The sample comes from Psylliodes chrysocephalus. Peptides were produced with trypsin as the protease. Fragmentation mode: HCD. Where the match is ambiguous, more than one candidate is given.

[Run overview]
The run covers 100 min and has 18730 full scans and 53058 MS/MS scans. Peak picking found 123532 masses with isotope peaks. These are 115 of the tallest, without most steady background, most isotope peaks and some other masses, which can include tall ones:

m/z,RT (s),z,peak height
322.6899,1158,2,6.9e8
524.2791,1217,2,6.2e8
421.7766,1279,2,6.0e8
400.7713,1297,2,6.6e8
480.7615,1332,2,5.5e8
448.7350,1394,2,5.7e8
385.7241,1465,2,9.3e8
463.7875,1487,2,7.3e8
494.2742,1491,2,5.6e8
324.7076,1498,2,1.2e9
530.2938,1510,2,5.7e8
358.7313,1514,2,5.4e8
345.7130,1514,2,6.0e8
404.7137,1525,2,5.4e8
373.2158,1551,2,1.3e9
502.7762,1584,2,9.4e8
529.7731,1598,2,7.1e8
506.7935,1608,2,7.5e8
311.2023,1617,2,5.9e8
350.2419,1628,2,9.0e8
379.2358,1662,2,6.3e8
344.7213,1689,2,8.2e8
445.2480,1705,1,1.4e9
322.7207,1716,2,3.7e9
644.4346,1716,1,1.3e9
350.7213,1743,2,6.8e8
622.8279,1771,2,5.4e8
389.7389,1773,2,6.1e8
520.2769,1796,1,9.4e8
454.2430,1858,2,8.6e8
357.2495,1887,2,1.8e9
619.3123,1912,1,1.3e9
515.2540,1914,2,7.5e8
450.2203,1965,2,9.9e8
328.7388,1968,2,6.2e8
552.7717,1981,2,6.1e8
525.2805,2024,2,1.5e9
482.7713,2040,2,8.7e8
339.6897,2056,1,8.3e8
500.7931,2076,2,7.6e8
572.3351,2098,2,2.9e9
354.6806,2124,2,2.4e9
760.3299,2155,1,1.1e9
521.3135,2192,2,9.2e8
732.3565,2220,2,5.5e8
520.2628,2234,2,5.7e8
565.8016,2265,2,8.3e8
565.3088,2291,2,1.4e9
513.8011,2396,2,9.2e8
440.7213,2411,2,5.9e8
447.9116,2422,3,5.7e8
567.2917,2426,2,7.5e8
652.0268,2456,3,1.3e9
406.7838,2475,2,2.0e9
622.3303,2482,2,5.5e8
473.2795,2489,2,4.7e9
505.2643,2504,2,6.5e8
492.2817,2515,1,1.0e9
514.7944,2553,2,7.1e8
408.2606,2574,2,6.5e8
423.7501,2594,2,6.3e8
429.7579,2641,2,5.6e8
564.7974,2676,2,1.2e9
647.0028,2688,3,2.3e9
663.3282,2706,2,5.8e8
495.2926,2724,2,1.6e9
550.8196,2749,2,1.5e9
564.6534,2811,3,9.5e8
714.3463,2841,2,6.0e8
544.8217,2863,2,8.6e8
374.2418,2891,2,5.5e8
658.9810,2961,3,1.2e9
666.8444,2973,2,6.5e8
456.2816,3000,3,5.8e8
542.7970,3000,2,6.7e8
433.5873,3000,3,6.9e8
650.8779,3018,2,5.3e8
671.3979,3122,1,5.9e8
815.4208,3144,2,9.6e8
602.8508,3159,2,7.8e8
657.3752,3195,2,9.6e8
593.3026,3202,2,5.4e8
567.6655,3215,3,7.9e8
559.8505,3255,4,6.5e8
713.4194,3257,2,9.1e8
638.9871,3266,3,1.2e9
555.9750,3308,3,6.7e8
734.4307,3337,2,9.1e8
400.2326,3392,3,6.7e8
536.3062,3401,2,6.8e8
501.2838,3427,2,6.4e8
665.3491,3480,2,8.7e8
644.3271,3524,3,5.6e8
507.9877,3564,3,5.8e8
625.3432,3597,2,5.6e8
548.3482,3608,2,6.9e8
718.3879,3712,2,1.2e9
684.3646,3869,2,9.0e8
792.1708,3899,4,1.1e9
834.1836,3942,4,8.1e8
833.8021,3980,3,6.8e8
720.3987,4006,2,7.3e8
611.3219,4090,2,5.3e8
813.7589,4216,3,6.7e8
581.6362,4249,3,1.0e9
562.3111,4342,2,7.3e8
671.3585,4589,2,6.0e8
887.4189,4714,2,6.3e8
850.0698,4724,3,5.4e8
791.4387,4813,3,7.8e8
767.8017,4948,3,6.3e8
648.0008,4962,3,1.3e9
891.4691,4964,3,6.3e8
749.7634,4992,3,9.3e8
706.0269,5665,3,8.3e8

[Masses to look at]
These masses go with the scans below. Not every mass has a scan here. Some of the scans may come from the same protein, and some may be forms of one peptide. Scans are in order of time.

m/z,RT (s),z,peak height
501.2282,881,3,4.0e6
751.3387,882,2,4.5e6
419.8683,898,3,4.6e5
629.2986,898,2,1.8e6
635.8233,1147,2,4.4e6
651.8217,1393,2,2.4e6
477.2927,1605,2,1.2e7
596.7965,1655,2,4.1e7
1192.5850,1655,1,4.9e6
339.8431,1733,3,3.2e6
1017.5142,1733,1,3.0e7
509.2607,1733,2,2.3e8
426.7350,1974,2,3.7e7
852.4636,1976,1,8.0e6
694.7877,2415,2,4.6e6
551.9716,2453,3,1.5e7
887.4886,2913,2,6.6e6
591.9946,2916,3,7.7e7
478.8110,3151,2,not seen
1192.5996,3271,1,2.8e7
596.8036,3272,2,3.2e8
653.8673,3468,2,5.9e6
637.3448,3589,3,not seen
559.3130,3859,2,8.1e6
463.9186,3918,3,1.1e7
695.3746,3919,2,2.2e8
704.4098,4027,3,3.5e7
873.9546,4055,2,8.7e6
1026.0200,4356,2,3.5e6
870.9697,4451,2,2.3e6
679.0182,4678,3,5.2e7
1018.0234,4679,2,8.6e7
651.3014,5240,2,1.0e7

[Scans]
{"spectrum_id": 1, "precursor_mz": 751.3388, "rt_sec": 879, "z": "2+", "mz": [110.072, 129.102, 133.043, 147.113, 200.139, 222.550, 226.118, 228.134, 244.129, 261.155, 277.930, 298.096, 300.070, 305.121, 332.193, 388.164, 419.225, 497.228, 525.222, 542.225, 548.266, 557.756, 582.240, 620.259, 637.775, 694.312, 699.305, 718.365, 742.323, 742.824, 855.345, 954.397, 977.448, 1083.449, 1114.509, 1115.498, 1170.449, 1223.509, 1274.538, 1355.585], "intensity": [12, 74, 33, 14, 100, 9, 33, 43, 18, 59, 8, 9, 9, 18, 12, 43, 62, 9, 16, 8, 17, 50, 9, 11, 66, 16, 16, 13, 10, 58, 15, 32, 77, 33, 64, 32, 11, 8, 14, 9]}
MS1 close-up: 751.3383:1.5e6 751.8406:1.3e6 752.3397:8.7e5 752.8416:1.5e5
Marked peaks: 147.113 = y1 +K; 261.155 = y2 +N; 332.193 = y3 +A; 419.225 = y4 +S; 548.266 = y5 +E; 718.365 = y7 +AV; 977.448 = y10 +GSD; 1114.509 = y11 +H; 557.756 = y11 2+; 1274.538 = y12 +C[+57.0215]; 637.775 = y12 2+; 694.312 = y13 2+ +I; 228.134 = b2 +NI; 388.164 = b3 +C[+57.0215]; 525.222 = b4 +H; 582.240 = b5 +G; 855.345 = b8 +SDA; 954.397 = b9 +V; 1083.449 = b10 +E; 542.225 = b10 2+; 129.102 = y1-H2O; 244.129 = y2-NH3; 1223.509 = b12-H2O; 200.139 = a2; 497.228 = a4; 742.323 = prec-H2O 2+; 742.824 = prec-NH3 2+; 298.096 = internal C[+57.0215]H; 110.072 = imm. H; 133.043 = imm. C(cam)
Candidate peptides:
* NIC[+57.0215]HGSDAVESANK | near certain

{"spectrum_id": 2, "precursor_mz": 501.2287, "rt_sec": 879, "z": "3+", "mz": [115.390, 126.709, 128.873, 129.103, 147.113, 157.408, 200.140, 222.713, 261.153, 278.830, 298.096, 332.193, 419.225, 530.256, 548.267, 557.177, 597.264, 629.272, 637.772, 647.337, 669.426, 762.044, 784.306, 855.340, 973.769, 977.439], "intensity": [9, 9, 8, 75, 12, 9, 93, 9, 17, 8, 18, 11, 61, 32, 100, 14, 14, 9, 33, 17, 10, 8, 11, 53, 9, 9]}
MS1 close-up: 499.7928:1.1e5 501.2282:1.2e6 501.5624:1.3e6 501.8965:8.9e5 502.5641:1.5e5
Same neutral mass as scan 1, at another charge and at about the same time. The peaks in common include scan 1's b8, y1, y2, y3, y4, y5 and y12 2+.
Marked peaks: 147.113 = y1 +K; 261.153 = y2 +N; 332.193 = y3 +A; 419.225 = y4 +S; 548.267 = y5 +E; 647.337 = y6 +V; 637.772 = y12 2+; 784.306 = b7; 855.340 = b8 +A; 129.103 = y1-H2O; 530.256 = y5-H2O; 200.140 = a2; 298.096 = internal C[+57.0215]H
Candidate peptides:
* NIC[+57.0215]HGSDAVESANK | near certain

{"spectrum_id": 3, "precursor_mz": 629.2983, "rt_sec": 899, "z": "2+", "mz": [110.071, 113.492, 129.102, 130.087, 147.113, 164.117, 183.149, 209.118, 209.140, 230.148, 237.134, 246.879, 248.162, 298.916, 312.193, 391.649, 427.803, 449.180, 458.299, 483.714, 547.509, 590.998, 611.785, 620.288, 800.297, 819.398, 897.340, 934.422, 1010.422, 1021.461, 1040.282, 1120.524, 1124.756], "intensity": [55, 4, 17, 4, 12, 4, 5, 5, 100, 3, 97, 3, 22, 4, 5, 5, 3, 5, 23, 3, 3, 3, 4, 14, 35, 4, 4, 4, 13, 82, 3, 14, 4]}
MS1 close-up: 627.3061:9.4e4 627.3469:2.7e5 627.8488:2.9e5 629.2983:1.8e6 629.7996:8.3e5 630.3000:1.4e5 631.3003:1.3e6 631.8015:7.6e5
Marked peaks: 147.113 = y1 +K; 248.162 = y2 +T; 458.299 = y4 +PI; 819.398 = y7 +C[+57.0215]SN; 934.422 = y8 +D; 1021.461 = y9 +S; 1120.524 = y10 +V; 237.134 = b2 +HV; 800.297 = b7; 897.340 = b8 +P; 449.180 = b8 2+; 1010.422 = b9 +I; 129.102 = y1-H2O; 130.087 = y1-NH3; 230.148 = y2-H2O; 391.649 = b7-H2O 2+; 209.140 = a2; 620.288 = prec-H2O 2+; 312.193 = internal PIT; 110.071 = imm. H
Candidate peptides:
* HVSDC[+57.0215]SNPITK | near certain

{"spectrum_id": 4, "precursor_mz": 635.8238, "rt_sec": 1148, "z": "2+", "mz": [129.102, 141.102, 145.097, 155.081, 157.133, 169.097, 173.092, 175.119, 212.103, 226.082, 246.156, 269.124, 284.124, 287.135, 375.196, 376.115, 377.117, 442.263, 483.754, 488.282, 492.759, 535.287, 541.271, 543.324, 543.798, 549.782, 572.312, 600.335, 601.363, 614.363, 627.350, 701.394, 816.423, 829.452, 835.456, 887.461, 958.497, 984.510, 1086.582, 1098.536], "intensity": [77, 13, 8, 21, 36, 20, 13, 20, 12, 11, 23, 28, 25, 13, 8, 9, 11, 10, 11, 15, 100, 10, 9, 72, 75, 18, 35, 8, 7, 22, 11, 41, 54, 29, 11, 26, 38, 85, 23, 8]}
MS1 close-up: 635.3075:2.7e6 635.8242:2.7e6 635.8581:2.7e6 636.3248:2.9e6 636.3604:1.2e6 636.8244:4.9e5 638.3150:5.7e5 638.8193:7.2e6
Marked peaks: 175.119 = y1 +R; 543.324 = y5; 614.363 = y6 +A; 701.394 = y7 +S; 816.423 = y8 +D; 887.461 = y9 +A; 984.510 = y10 +P; 492.759 = y10 2+; 549.782 = y11 2+ +N; 173.092 = b2 +AT; 287.135 = b3 +N; 483.754 = y10-H2O 2+; 541.271 = y11-NH3 2+; 155.081 = b2-H2O; 269.124 = b3-H2O; 145.097 = a2; 141.102 = internal PA-CO; 169.097 = internal PA; 212.103 = internal NP; 284.124 = internal PAD
Candidate peptides:
* ATNPADSAPGTIR | near certain

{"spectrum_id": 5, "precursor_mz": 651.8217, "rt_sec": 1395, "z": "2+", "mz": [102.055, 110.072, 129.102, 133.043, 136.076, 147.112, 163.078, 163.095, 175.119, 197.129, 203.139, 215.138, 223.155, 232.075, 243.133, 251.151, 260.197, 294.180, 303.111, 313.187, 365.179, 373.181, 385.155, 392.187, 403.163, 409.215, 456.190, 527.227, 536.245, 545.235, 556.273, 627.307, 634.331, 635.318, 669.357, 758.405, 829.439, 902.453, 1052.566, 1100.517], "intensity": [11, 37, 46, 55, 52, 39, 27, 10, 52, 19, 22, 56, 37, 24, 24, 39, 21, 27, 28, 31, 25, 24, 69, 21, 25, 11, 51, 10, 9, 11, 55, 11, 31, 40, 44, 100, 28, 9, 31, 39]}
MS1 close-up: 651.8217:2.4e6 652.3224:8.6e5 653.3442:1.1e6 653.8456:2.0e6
Marked peaks: 203.139 = y2 +IA; 758.405 = y7; 829.439 = y8 +A; 243.133 = b2 +EL; 403.163 = b3 +C[+57.0215]; 545.235 = b5 +AA; 385.155 = b3-H2O; 456.190 = b4-H2O; 527.227 = b5-H2O; 102.055 = a1; 215.138 = a2; 303.111 = internal C[+57.0215]AA; 313.187 = internal PSK; 556.273 = internal PSKNE; 669.357 = internal PSKNEI; 133.043 = imm. C(cam)
Candidate peptides:
* ELC[+57.0215]AAPSKNEIA | very likely

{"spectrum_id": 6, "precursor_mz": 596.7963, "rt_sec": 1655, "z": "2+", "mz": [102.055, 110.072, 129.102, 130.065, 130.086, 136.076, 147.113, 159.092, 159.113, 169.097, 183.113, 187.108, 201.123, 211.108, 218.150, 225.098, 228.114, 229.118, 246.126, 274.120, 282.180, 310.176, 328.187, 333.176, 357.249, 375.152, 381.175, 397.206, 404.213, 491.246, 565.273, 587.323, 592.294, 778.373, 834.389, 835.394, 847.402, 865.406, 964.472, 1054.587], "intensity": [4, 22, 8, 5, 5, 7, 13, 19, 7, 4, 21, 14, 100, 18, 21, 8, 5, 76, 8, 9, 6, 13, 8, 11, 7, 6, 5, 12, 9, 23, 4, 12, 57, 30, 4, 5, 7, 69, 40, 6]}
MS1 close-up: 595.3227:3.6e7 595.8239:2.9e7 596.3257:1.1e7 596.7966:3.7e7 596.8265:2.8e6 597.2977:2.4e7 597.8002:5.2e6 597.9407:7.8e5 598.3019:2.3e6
Marked peaks: 147.113 = y1 +K; 218.150 = y2 +A; 333.176 = y3 +D; 404.213 = y4 +A; 491.246 = y5 +S; 246.126 = y5 2+; 592.294 = y6 +T; 778.373 = y7 +W; 865.406 = y8 +S; 964.472 = y9 +V; 229.118 = b2 +EV; 328.187 = b3 +V; 129.102 = y1-H2O; 130.086 = y1-NH3; 381.175 = y7-NH3 2+; 847.402 = y8-H2O; 211.108 = b2-H2O; 310.176 = b3-H2O; 397.206 = b4-H2O; 102.055 = a1; 201.123 = a2; 159.113 = internal VS-CO; 169.097 = internal VS-H2O; 187.108 = internal VS; 274.120 = internal SW; 375.152 = internal TSAD; 159.092 = imm. W
Candidate peptides:
* EVVSWTSADAK | near certain

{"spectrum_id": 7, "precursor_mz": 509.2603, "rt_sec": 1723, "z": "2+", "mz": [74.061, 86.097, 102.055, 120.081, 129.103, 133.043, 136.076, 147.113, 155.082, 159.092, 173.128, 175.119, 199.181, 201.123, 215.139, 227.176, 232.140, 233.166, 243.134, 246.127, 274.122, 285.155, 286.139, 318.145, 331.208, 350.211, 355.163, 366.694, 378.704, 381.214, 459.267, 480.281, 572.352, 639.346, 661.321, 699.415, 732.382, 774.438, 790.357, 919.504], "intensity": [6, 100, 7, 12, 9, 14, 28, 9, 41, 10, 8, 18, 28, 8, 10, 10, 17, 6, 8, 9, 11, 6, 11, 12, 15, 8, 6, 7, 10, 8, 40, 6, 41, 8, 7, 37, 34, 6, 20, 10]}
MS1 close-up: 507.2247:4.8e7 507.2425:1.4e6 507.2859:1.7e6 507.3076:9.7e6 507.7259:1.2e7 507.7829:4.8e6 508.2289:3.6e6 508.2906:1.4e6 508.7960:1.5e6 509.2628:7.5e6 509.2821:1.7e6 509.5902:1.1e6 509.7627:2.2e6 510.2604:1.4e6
Marked peaks: 175.119 = y1 +R; 232.140 = y2 +G; 331.208 = y3 +V; 459.267 = y4 +Q; 572.352 = y5 +I; 732.382 = y6 +C[+57.0215]; 366.694 = y6 2+; 286.139 = b3 +GDL; 246.127 = internal LC[+57.0215]-CO; 274.122 = internal LC[+57.0215]; 285.155 = internal QVG; 86.097 = imm. L/I; 133.043 = imm. C(cam)
Candidate peptides:
* GDLC[+57.0215]IQVGR | near certain

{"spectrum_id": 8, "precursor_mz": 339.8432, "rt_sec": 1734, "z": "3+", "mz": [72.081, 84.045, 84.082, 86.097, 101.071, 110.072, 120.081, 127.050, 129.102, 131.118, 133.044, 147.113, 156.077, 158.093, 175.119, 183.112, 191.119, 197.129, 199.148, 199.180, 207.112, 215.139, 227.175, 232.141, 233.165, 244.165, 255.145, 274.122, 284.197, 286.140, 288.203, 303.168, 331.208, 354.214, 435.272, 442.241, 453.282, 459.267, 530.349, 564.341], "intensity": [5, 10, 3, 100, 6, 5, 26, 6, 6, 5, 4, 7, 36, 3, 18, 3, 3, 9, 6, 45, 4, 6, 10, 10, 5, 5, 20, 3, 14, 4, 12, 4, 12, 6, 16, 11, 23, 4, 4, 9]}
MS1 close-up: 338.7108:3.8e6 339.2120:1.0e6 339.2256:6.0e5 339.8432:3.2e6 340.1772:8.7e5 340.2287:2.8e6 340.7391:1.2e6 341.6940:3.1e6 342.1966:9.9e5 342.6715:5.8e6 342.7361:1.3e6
The same neutral mass as scan 7, in a different charge state and at about the same time. The peaks in common include that scan's b3, y1, y2, y3 and y4.
Marked peaks: 175.119 = y1 +R; 232.141 = y2 +G; 331.208 = y3 +V; 459.267 = y4 +Q; 286.140 = b3 +GDL; 158.093 = y1-NH3; 442.241 = y4-NH3; 72.081 = imm. V; 84.045 = imm. Q-NH3; 86.097 = imm. L/I; 101.071 = imm. Q; 133.044 = imm. C(cam)
Candidate peptides:
* GDLC[+57.0215]IQVGR | near certain

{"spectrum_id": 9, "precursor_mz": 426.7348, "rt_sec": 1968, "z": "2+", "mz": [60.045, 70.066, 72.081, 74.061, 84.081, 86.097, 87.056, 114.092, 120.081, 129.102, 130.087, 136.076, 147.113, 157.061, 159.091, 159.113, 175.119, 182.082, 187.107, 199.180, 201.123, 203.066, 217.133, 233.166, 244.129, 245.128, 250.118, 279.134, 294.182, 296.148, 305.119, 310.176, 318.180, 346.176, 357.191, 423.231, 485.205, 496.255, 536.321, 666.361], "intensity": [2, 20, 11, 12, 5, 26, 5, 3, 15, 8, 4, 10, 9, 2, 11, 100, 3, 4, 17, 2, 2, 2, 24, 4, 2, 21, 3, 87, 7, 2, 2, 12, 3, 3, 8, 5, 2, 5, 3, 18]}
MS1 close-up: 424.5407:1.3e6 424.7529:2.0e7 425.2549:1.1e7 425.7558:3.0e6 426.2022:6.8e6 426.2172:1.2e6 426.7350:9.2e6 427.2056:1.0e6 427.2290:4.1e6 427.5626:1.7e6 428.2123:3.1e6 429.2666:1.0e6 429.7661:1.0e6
Marked peaks: 147.113 = y1 +K; 310.176 = y2 +Y; 496.255 = y3 +W; 666.361 = y5 +GL; 187.107 = b2 +SV; 244.129 = b3 +G; 129.102 = y1-H2O; 130.087 = y1-NH3; 60.045 = a1; 159.113 = a2; 357.191 = internal GLW; 72.081 = imm. V; 84.081 = imm. K-NH3; 86.097 = imm. L/I; 136.076 = imm. Y; 159.091 = imm. W
Candidate peptides:
* SVGLWYK | near certain

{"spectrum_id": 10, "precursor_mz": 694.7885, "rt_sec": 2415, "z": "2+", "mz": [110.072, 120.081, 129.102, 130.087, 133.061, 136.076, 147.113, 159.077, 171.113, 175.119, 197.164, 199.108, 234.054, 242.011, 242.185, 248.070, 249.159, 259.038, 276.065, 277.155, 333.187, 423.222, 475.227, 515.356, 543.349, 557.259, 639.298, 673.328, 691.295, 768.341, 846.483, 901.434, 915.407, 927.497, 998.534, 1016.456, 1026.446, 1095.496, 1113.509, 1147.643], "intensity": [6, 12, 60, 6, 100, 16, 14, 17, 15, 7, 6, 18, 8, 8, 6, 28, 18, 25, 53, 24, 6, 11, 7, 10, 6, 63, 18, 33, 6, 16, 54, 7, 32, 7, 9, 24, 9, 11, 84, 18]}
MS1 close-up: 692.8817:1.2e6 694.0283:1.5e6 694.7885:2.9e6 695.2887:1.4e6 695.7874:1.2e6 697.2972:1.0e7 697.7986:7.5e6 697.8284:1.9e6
Marked peaks: 147.113 = y1 +K; 423.222 = y3 +FE; 639.298 = y5 +SE; 768.341 = y6 +E; 915.407 = y7 +F; 1016.456 = y8 +T; 1113.509 = y9 +P; 557.259 = y9 2+; 276.065 = b2 +DC[+57.0215]; 129.102 = y1-H2O; 130.087 = y1-NH3; 1095.496 = y9-H2O; 248.070 = a2; 171.113 = internal PT-CO; 199.108 = internal PT; 691.295 = internal PTFESE; 120.081 = imm. F
Candidate peptides:
* DC[+57.0215]PTFESEFEK | near certain

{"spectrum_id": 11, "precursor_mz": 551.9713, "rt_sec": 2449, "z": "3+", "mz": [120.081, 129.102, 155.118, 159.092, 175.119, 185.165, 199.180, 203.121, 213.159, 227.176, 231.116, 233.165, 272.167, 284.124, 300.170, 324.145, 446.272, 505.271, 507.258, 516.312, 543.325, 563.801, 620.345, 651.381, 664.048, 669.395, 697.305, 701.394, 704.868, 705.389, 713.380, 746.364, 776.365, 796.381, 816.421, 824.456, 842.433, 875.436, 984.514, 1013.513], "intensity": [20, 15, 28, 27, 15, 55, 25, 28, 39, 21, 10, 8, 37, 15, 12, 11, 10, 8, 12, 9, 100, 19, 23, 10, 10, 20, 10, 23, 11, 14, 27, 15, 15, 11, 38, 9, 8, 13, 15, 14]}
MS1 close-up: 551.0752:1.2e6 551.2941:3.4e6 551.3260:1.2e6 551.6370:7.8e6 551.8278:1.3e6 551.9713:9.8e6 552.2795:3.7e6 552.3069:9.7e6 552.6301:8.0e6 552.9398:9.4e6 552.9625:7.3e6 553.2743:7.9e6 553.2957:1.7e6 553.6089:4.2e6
Marked peaks: 175.119 = y1 +R; 446.272 = y4 +GTI; 543.325 = y5 +P; 272.167 = y5 2+; 701.394 = y7 +SA; 816.421 = y8 +D; 984.514 = y10 +PA; 213.159 = b2 +VL; 669.395 = b7; 651.381 = b7-H2O; 185.165 = a2; 199.180 = internal LL-CO; 227.176 = internal LL; 284.124 = internal PAD
Candidate peptides:
* VLLGATNPADSAPGTIR with an M+1 precursor | very likely

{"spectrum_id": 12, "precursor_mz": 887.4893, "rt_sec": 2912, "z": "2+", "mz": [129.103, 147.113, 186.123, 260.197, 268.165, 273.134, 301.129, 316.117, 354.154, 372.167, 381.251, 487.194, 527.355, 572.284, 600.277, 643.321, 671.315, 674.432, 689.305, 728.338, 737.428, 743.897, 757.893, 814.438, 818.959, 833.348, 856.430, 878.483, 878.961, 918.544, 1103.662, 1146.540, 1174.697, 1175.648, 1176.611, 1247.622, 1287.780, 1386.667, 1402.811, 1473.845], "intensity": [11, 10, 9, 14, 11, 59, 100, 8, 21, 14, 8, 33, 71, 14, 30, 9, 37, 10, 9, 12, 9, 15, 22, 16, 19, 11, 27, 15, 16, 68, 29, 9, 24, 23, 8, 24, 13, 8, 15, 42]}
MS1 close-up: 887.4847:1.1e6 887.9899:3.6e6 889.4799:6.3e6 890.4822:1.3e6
Marked peaks: 147.113 = y1 +K; 260.197 = y2 +I; 527.355 = y5 +PGL; 918.544 = y8 +PFF; 1103.662 = y10 +GK; 1174.697 = y11 +A; 1287.780 = y12 +L; 1402.811 = y13 +D; 1473.845 = y14 +A; 737.428 = y14 2+; 818.959 = y15 2+ +Y; 301.129 = b2 +HY; 372.167 = b3 +A; 487.194 = b4 +D; 600.277 = b5 +L; 671.315 = b6 +A; 728.338 = b7 +G; 856.430 = b8 +K; 1247.622 = b11 +PFF; 757.893 = b14 2+ +PGL; 814.438 = b15 2+ +I; 129.103 = y1-H2O; 354.154 = b3-H2O; 273.134 = a2; 572.284 = a5; 643.321 = a6; 878.483 = prec-H2O 2+; 186.123 = internal GK; 268.165 = internal PGL; 381.251 = internal PGLI
Candidate peptides:
* HYADLAGKPFFPGLIK | near certain

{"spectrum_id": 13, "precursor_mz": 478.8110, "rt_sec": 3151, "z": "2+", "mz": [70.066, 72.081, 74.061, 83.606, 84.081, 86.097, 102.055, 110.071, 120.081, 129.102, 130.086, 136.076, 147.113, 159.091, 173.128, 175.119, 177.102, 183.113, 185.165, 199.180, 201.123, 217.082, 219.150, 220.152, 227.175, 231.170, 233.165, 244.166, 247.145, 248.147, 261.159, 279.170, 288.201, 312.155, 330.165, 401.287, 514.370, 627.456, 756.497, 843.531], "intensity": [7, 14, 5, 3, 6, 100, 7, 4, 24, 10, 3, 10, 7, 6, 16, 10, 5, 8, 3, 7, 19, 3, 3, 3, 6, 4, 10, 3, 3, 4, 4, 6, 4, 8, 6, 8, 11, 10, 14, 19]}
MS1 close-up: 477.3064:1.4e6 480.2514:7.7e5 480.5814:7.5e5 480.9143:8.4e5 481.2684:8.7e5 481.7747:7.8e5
Marked peaks: 175.119 = y1 +R; 288.201 = y2 +L; 401.287 = y3 +L; 514.370 = y4 +L; 627.456 = y5 +L; 756.497 = y6 +E; 843.531 = y7 +S; 201.123 = b2 +IS; 330.165 = b3 +E; 183.113 = b2-H2O; 312.155 = b3-H2O; 173.128 = a2; 199.180 = internal LL-CO; 217.082 = internal SE; 227.175 = internal LL; 86.097 = imm. L/I; 102.055 = imm. E
Candidate peptides:
* ISELLLLR | near certain

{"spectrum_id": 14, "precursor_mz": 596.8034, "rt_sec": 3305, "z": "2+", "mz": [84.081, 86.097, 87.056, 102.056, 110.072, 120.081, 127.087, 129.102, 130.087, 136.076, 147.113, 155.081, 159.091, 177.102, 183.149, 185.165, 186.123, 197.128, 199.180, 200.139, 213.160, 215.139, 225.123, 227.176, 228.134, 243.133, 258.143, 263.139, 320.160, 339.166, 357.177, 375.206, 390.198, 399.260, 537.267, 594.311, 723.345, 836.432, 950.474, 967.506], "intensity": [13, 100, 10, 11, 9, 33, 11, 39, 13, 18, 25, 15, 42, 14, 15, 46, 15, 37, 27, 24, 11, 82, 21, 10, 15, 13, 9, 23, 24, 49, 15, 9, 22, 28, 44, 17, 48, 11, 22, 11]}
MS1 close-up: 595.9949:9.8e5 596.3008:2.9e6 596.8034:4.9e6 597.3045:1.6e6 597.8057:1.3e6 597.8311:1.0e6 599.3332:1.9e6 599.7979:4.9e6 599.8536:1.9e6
Marked peaks: 147.113 = y1 +K; 390.198 = y3 +NE; 537.267 = y4 +F; 723.345 = y5 +W; 836.432 = y6 +L; 950.474 = y7 +N; 243.133 = b2 +EI; 357.177 = b3 +N; 129.102 = y1-H2O; 130.087 = y1-NH3; 258.143 = y2-H2O; 225.123 = b2-H2O; 339.166 = b3-H2O; 102.056 = a1; 215.139 = a2; 200.139 = internal IN-CO; 228.134 = internal IN; 84.081 = imm. K-NH3; 86.097 = imm. L/I; 87.056 = imm. N; 120.081 = imm. F; 159.091 = imm. W
Candidate peptides:
* EINLWFNEK | near certain

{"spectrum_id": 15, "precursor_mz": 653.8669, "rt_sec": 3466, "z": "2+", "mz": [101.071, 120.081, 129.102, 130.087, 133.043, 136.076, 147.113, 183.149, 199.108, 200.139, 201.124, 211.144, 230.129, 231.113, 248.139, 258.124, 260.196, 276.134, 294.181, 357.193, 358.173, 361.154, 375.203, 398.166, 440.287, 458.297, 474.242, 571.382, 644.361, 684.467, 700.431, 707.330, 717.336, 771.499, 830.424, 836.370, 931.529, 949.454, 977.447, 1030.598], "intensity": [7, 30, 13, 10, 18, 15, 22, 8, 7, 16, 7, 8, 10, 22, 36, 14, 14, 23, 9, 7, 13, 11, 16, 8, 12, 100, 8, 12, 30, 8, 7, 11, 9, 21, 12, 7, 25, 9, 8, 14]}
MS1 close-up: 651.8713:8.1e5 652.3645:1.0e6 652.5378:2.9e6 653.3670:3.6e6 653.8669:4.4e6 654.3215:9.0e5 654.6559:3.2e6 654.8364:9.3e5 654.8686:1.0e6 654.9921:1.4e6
Marked peaks: 147.113 = y1 +K; 260.196 = y2 +I; 458.297 = y4 +PT; 571.382 = y5 +I; 684.467 = y6 +L; 771.499 = y7 +S; 931.529 = y8 +C[+57.0215]; 1030.598 = y9 +V; 276.134 = b2 +QF; 375.203 = b3 +V; 129.102 = y1-H2O; 130.087 = y1-NH3; 440.287 = y4-H2O; 258.124 = b2-H2O; 357.193 = b3-H2O; 358.173 = b3-NH3; 717.336 = b6-H2O; 830.424 = b7-H2O; 101.071 = a1; 248.139 = a2; 644.361 = prec-H2O 2+; 183.149 = internal IP-CO; 199.108 = internal PT; 201.124 = internal SL; 211.144 = internal IP; 361.154 = internal C[+57.0215]SL; 474.242 = internal C[+57.0215]SLI; 120.081 = imm. F; 133.043 = imm. C(cam)
Candidate peptides:
* QFVC[+57.0215]SLIPTIK with an M+1 precursor | near certain

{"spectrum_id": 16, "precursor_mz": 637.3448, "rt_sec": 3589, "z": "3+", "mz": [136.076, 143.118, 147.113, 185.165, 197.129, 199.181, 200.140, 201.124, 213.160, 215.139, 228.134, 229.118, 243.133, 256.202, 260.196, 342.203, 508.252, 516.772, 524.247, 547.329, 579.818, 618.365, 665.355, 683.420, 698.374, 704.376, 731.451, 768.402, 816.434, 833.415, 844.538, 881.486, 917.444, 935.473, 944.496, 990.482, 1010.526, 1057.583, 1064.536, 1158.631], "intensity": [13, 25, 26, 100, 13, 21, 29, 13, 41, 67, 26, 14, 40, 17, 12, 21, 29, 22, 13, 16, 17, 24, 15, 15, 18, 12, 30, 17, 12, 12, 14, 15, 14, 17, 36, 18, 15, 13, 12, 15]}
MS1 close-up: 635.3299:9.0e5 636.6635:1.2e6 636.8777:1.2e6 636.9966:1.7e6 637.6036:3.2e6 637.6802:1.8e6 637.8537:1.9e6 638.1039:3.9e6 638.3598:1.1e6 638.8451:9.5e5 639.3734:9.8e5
Marked peaks: 147.113 = y1 +K; 260.196 = y2 +L; 547.329 = y5 +GVM; 618.365 = y6 +A; 731.451 = y7 +L; 844.538 = y8 +I; 508.252 = b5; 704.376 = b7 +PV; 935.473 = b10 +SGS; 917.444 = b10-H2O; 228.134 = internal AGV
Candidate peptides:
* AHVEAPVSGSMILAGVMLK | near certain

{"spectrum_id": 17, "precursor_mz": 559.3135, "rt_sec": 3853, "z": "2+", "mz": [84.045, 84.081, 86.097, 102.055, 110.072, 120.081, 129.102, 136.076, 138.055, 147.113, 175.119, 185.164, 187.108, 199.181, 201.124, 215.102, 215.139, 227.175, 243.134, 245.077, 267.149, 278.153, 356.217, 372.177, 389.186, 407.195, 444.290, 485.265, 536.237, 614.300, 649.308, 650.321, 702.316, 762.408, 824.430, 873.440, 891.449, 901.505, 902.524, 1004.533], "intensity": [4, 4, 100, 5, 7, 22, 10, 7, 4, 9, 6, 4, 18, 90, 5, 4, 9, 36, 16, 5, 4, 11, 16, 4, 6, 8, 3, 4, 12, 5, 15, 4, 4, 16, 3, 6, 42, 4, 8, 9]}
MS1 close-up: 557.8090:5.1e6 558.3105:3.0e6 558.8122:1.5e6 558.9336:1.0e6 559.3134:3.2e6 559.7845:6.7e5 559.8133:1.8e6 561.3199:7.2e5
Marked peaks: 147.113 = y1 +K; 278.153 = y2 +M; 407.195 = y3 +E; 536.237 = y4 +E; 762.408 = y6 +LL; 891.449 = y7 +E; 1004.533 = y8 +L; 227.175 = b2 +LL; 356.217 = b3 +E; 129.102 = y1-H2O; 389.186 = y3-H2O; 873.440 = y7-H2O; 199.181 = a2; 215.139 = internal LE-CO; 243.134 = internal LE; 372.177 = internal LEE; 84.045 = imm. E-H2O; 84.081 = imm. K-NH3; 86.097 = imm. L/I; 102.055 = imm. E
Candidate peptides:
* LLELLEEMK | near certain

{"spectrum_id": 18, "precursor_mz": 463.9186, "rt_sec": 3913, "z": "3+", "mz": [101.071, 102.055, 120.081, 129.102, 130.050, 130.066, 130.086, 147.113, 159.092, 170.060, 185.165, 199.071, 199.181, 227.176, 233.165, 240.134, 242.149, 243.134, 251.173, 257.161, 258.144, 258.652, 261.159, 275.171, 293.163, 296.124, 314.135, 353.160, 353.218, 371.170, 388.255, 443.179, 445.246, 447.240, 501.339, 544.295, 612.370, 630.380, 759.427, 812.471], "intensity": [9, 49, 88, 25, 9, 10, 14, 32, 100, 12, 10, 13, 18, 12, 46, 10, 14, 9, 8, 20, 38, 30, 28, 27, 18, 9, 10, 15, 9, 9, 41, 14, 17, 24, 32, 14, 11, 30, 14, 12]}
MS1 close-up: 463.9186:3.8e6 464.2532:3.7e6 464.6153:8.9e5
Marked peaks: 147.113 = y1 +K; 275.171 = y2 +Q; 388.255 = y3 +L; 501.339 = y4 +L; 251.173 = y4 2+; 630.380 = y5 +E; 759.427 = y6 +E; 261.159 = b2 +FL; 447.240 = b3 +W; 544.295 = b4 +P; 129.102 = y1-H2O; 130.086 = y1-NH3; 257.161 = y2-H2O; 258.144 = y2-NH3; 612.370 = y5-H2O; 233.165 = a2; 199.181 = internal LL-CO; 227.176 = internal LL; 242.149 = internal LQ; 243.134 = internal EL; 296.124 = internal PSE-H2O; 314.135 = internal PSE; 353.160 = internal WPS-H2O; 371.170 = internal WPS; 443.179 = internal PSEE; 101.071 = imm. Q; 102.055 = imm. E; 120.081 = imm. F; 159.092 = imm. W
Candidate peptides:
* FLWPSEELLQK | near certain

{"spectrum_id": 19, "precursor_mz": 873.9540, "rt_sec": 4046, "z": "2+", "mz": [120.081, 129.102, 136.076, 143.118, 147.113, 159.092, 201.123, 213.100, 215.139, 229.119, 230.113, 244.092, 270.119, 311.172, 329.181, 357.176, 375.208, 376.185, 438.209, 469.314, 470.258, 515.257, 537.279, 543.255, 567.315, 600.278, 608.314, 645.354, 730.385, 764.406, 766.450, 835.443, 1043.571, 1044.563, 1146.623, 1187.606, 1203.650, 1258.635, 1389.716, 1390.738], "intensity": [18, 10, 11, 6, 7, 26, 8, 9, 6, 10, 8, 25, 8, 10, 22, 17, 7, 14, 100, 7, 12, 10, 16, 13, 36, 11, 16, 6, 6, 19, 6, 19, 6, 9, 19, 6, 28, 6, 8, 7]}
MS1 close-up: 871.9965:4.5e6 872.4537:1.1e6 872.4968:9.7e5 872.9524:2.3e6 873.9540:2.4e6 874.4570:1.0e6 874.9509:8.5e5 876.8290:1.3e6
Marked peaks: 147.113 = y1 +K; 470.258 = y4 +PPE; 567.315 = y5 +P; 730.385 = y6 +Y; 1187.606 = y10; 1258.635 = y11 +A; 229.119 = b2 +DL; 376.185 = b3 +F; 129.102 = y1-H2O; 201.123 = a2; 120.081 = imm. F; 136.076 = imm. Y
Candidate peptides:
* DLFLASEQIYPPPEK | near certain

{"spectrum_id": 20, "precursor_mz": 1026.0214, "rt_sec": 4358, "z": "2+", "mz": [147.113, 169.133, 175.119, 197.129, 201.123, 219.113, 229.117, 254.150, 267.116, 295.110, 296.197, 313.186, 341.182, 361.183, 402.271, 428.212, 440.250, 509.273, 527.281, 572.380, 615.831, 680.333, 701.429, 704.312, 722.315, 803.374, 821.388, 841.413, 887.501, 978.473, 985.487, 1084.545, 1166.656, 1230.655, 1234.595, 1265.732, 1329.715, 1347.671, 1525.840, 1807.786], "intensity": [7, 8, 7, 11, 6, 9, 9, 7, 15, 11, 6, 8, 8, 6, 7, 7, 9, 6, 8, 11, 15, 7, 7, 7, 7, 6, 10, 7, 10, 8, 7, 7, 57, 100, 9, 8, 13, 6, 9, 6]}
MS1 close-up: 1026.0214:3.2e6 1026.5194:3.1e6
Marked peaks: 147.113 = y1 +K; 402.271 = y4 +GVV; 572.380 = y6 +GL; 701.429 = y7 +E; 887.501 = y8 +W; 1230.655 = y11 +PM[+15.9949]V; 615.831 = y11 2+; 1329.715 = y12 +V; 1525.840 = y14 +PV; 295.110 = b2 +YM; 722.315 = b7; 821.388 = b8 +V; 1166.656 = y11-CH4SO; 1265.732 = y12-CH4SO; 704.312 = b7-H2O; 803.374 = b8-H2O; 267.116 = a2; 169.133 = internal PV-CO; 197.129 = internal PV; 254.150 = internal GPV; 296.197 = internal PVV; 341.182 = internal SGPV
Candidate peptides:
* YMSSGPVVPM[+15.9949]VWEGLGVVK | near certain

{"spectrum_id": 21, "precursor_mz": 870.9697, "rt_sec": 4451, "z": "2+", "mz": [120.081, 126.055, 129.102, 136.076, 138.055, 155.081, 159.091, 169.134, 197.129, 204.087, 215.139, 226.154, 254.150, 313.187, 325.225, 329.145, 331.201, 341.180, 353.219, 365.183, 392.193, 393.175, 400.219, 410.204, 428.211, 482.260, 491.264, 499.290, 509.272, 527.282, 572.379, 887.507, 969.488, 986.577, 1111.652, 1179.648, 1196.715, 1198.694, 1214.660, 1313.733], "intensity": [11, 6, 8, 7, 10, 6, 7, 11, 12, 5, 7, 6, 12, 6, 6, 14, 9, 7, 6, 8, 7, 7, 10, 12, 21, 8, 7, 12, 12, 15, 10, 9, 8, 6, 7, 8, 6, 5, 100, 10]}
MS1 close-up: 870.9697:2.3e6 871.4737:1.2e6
Marked peaks: 572.379 = y6; 887.507 = y8 +WE; 986.577 = y9 +V; 1214.660 = y11 +PM; 1313.733 = y12 +V; 329.145 = b4; 428.211 = b5 +V; 527.282 = b6 +V; 129.102 = y1-H2O; 410.204 = b5-H2O; 509.272 = b6-H2O; 400.219 = a5; 499.290 = a6; 155.081 = internal GP; 169.134 = internal PV-CO; 197.129 = internal PV; 254.150 = internal GPV; 341.180 = internal SGPV; 353.219 = internal GPVV; 159.091 = imm. W
Candidate peptides:
* SSGPVVPMVWEGLGVVK | very likely

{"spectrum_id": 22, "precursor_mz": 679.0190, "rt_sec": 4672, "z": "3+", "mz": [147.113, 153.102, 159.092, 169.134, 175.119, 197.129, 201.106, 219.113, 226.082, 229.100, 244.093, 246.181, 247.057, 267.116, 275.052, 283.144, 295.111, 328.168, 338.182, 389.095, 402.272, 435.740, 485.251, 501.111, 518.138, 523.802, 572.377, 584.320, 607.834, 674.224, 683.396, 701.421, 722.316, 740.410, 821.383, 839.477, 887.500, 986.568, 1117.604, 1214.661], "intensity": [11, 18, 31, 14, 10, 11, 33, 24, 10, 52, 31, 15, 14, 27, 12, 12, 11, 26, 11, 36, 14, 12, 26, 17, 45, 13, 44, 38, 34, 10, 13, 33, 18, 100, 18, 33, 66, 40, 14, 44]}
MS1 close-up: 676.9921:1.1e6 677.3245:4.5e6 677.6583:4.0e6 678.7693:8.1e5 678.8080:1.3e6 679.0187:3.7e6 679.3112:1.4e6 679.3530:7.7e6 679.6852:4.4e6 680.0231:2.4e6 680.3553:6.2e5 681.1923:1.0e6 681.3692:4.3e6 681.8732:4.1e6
Against scan 20, the neutral mass is about 15.99 Da lighter. The peaks in common include that scan's b2, b7, b8, y1, y4, y6, y7 and y8. Moved by the same mass, divided by the ion's charge: scan 20's y11 to 1214.661, y11 2+ to 607.834.
Marked peaks: 147.113 = y1 +K; 246.181 = y2 +V; 402.272 = y4 +GV; 572.377 = y6 +GL; 701.421 = y7 +E; 887.500 = y8 +W; 986.568 = y9 +V; 1117.604 = y10 +M; 1214.661 = y11 +P; 607.834 = y11 2+; 295.111 = b2 +YM; 722.316 = b7; 821.383 = b8 +V; 435.740 = y8-NH3 2+; 267.116 = a2; 169.134 = internal PV-CO; 197.129 = internal PV; 201.106 = internal PM-CO; 229.100 = internal PM; 328.168 = internal VPM; 159.092 = imm. W
Candidate peptides:
* YMSSGPVVPMVWEGLGVVK | near certain

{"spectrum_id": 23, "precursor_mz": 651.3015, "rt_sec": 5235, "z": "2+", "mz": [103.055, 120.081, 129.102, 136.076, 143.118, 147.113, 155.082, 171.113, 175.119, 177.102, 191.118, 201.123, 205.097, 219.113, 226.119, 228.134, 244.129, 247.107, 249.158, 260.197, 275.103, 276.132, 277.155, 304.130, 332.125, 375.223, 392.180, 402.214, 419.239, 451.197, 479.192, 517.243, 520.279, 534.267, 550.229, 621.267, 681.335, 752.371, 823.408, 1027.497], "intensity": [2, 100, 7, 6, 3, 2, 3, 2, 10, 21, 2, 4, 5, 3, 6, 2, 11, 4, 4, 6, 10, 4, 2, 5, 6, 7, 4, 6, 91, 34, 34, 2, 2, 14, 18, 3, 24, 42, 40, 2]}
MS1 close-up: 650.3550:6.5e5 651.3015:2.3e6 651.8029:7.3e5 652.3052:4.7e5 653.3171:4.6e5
Marked peaks: -
Candidate peptides: no confident match

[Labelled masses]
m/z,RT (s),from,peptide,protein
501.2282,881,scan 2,NIC[+57.0215]HGSDAVESANK,Nucleoside diphosphate kinase (A0A9P0CVI2)
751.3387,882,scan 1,NIC[+57.0215]HGSDAVESANK,Nucleoside diphosphate kinase (A0A9P0CVI2)
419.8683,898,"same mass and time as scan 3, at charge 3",HVSDC[+57.0215]SNPITK,Uncharacterized protein (A0A9P0CLK4)
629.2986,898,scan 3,HVSDC[+57.0215]SNPITK,Uncharacterized protein (A0A9P0CLK4)
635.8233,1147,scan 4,ATNPADSAPGTIR,Nucleoside diphosphate kinase (A0A9P0CVI2)
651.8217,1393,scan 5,ELC[+57.0215]AAPSKNEIA,Uncharacterized protein (A0A9P0CLK4)
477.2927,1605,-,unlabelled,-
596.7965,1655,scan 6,EVVSWTSADAK,Nucleoside diphosphate kinase (A0A9P0CVI2)
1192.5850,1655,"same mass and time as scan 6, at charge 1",EVVSWTSADAK,Nucleoside diphosphate kinase (A0A9P0CVI2)
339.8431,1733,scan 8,GDLC[+57.0215]IQVGR,Nucleoside diphosphate kinase (A0A9P0CVI2)
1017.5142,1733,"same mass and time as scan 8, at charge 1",GDLC[+57.0215]IQVGR,Nucleoside diphosphate kinase (A0A9P0CVI2)
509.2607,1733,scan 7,GDLC[+57.0215]IQVGR,Nucleoside diphosphate kinase (A0A9P0CVI2)
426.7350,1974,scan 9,SVGLWYK,Uncharacterized protein (A0A9P0CLK4)
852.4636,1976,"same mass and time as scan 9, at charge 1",SVGLWYK,Uncharacterized protein (A0A9P0CLK4)
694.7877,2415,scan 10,DC[+57.0215]PTFESEFEK,Uncharacterized protein (A0A9P0CLK4)
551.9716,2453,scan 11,VLLGATNPADSAPGTIR with an M+1 precursor,Nucleoside diphosphate kinase (A0A9P0CVI2)
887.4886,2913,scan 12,HYADLAGKPFFPGLIK,Nucleoside diphosphate kinase (A0A9P0CVI2)
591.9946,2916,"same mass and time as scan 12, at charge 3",HYADLAGKPFFPGLIK,Nucleoside diphosphate kinase (A0A9P0CVI2)
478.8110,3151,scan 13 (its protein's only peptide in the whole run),ISELLLLR,Dolichyldiphosphatase (A0A9P0G3P8) (rests on one peptide)
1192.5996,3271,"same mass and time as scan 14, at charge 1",EINLWFNEK,Nucleoside diphosphate kinase (A0A9P0CVI2)
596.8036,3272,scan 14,EINLWFNEK,Nucleoside diphosphate kinase (A0A9P0CVI2)
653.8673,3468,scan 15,QFVC[+57.0215]SLIPTIK with an M+1 precursor,Uncharacterized protein (A0A9P0CLK4)
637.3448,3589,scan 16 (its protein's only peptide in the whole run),AHVEAPVSGSMILAGVMLK,nad4 (rests on one peptide)
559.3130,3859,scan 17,LLELLEEMK,Uncharacterized protein (A0A9P0CLK4)
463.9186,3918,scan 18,FLWPSEELLQK,Nucleoside diphosphate kinase (A0A9P0CVI2)
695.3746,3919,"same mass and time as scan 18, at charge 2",FLWPSEELLQK,Nucleoside diphosphate kinase (A0A9P0CVI2)
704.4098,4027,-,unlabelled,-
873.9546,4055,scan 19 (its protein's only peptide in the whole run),DLFLASEQIYPPPEK,Phosrestin-2 (A0A9P0D3Z7) (rests on one peptide)
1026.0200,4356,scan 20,YMSSGPVVPM[+15.9949]VWEGLGVVK,Nucleoside diphosphate kinase (A0A9P0CVI2)
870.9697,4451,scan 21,SSGPVVPMVWEGLGVVK,Nucleoside diphosphate kinase (A0A9P0CVI2)
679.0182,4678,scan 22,YMSSGPVVPMVWEGLGVVK,Nucleoside diphosphate kinase (A0A9P0CVI2)
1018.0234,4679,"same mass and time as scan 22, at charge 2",YMSSGPVVPMVWEGLGVVK,Nucleoside diphosphate kinase (A0A9P0CVI2)
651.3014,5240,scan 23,unlabelled,-

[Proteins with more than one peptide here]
- Scans 1, 2, 4, 6, 7, 8, 11, 12, 14, 18, 20, 21 and 22: 10 peptides of Nucleoside diphosphate kinase (PSYICH_LOCUS7384, A0A9P0CVI2). These scans cover residues 99-144 and 148-207 of its 212 residues.
- Scans 3, 5, 9, 10, 15 and 17: 6 peptides of Uncharacterized protein (PSYICH_LOCUS2394, A0A9P0CLK4). These scans cover residues 53-68, 70-80, 190-200, 207-217 and 233-244 of its 244 residues.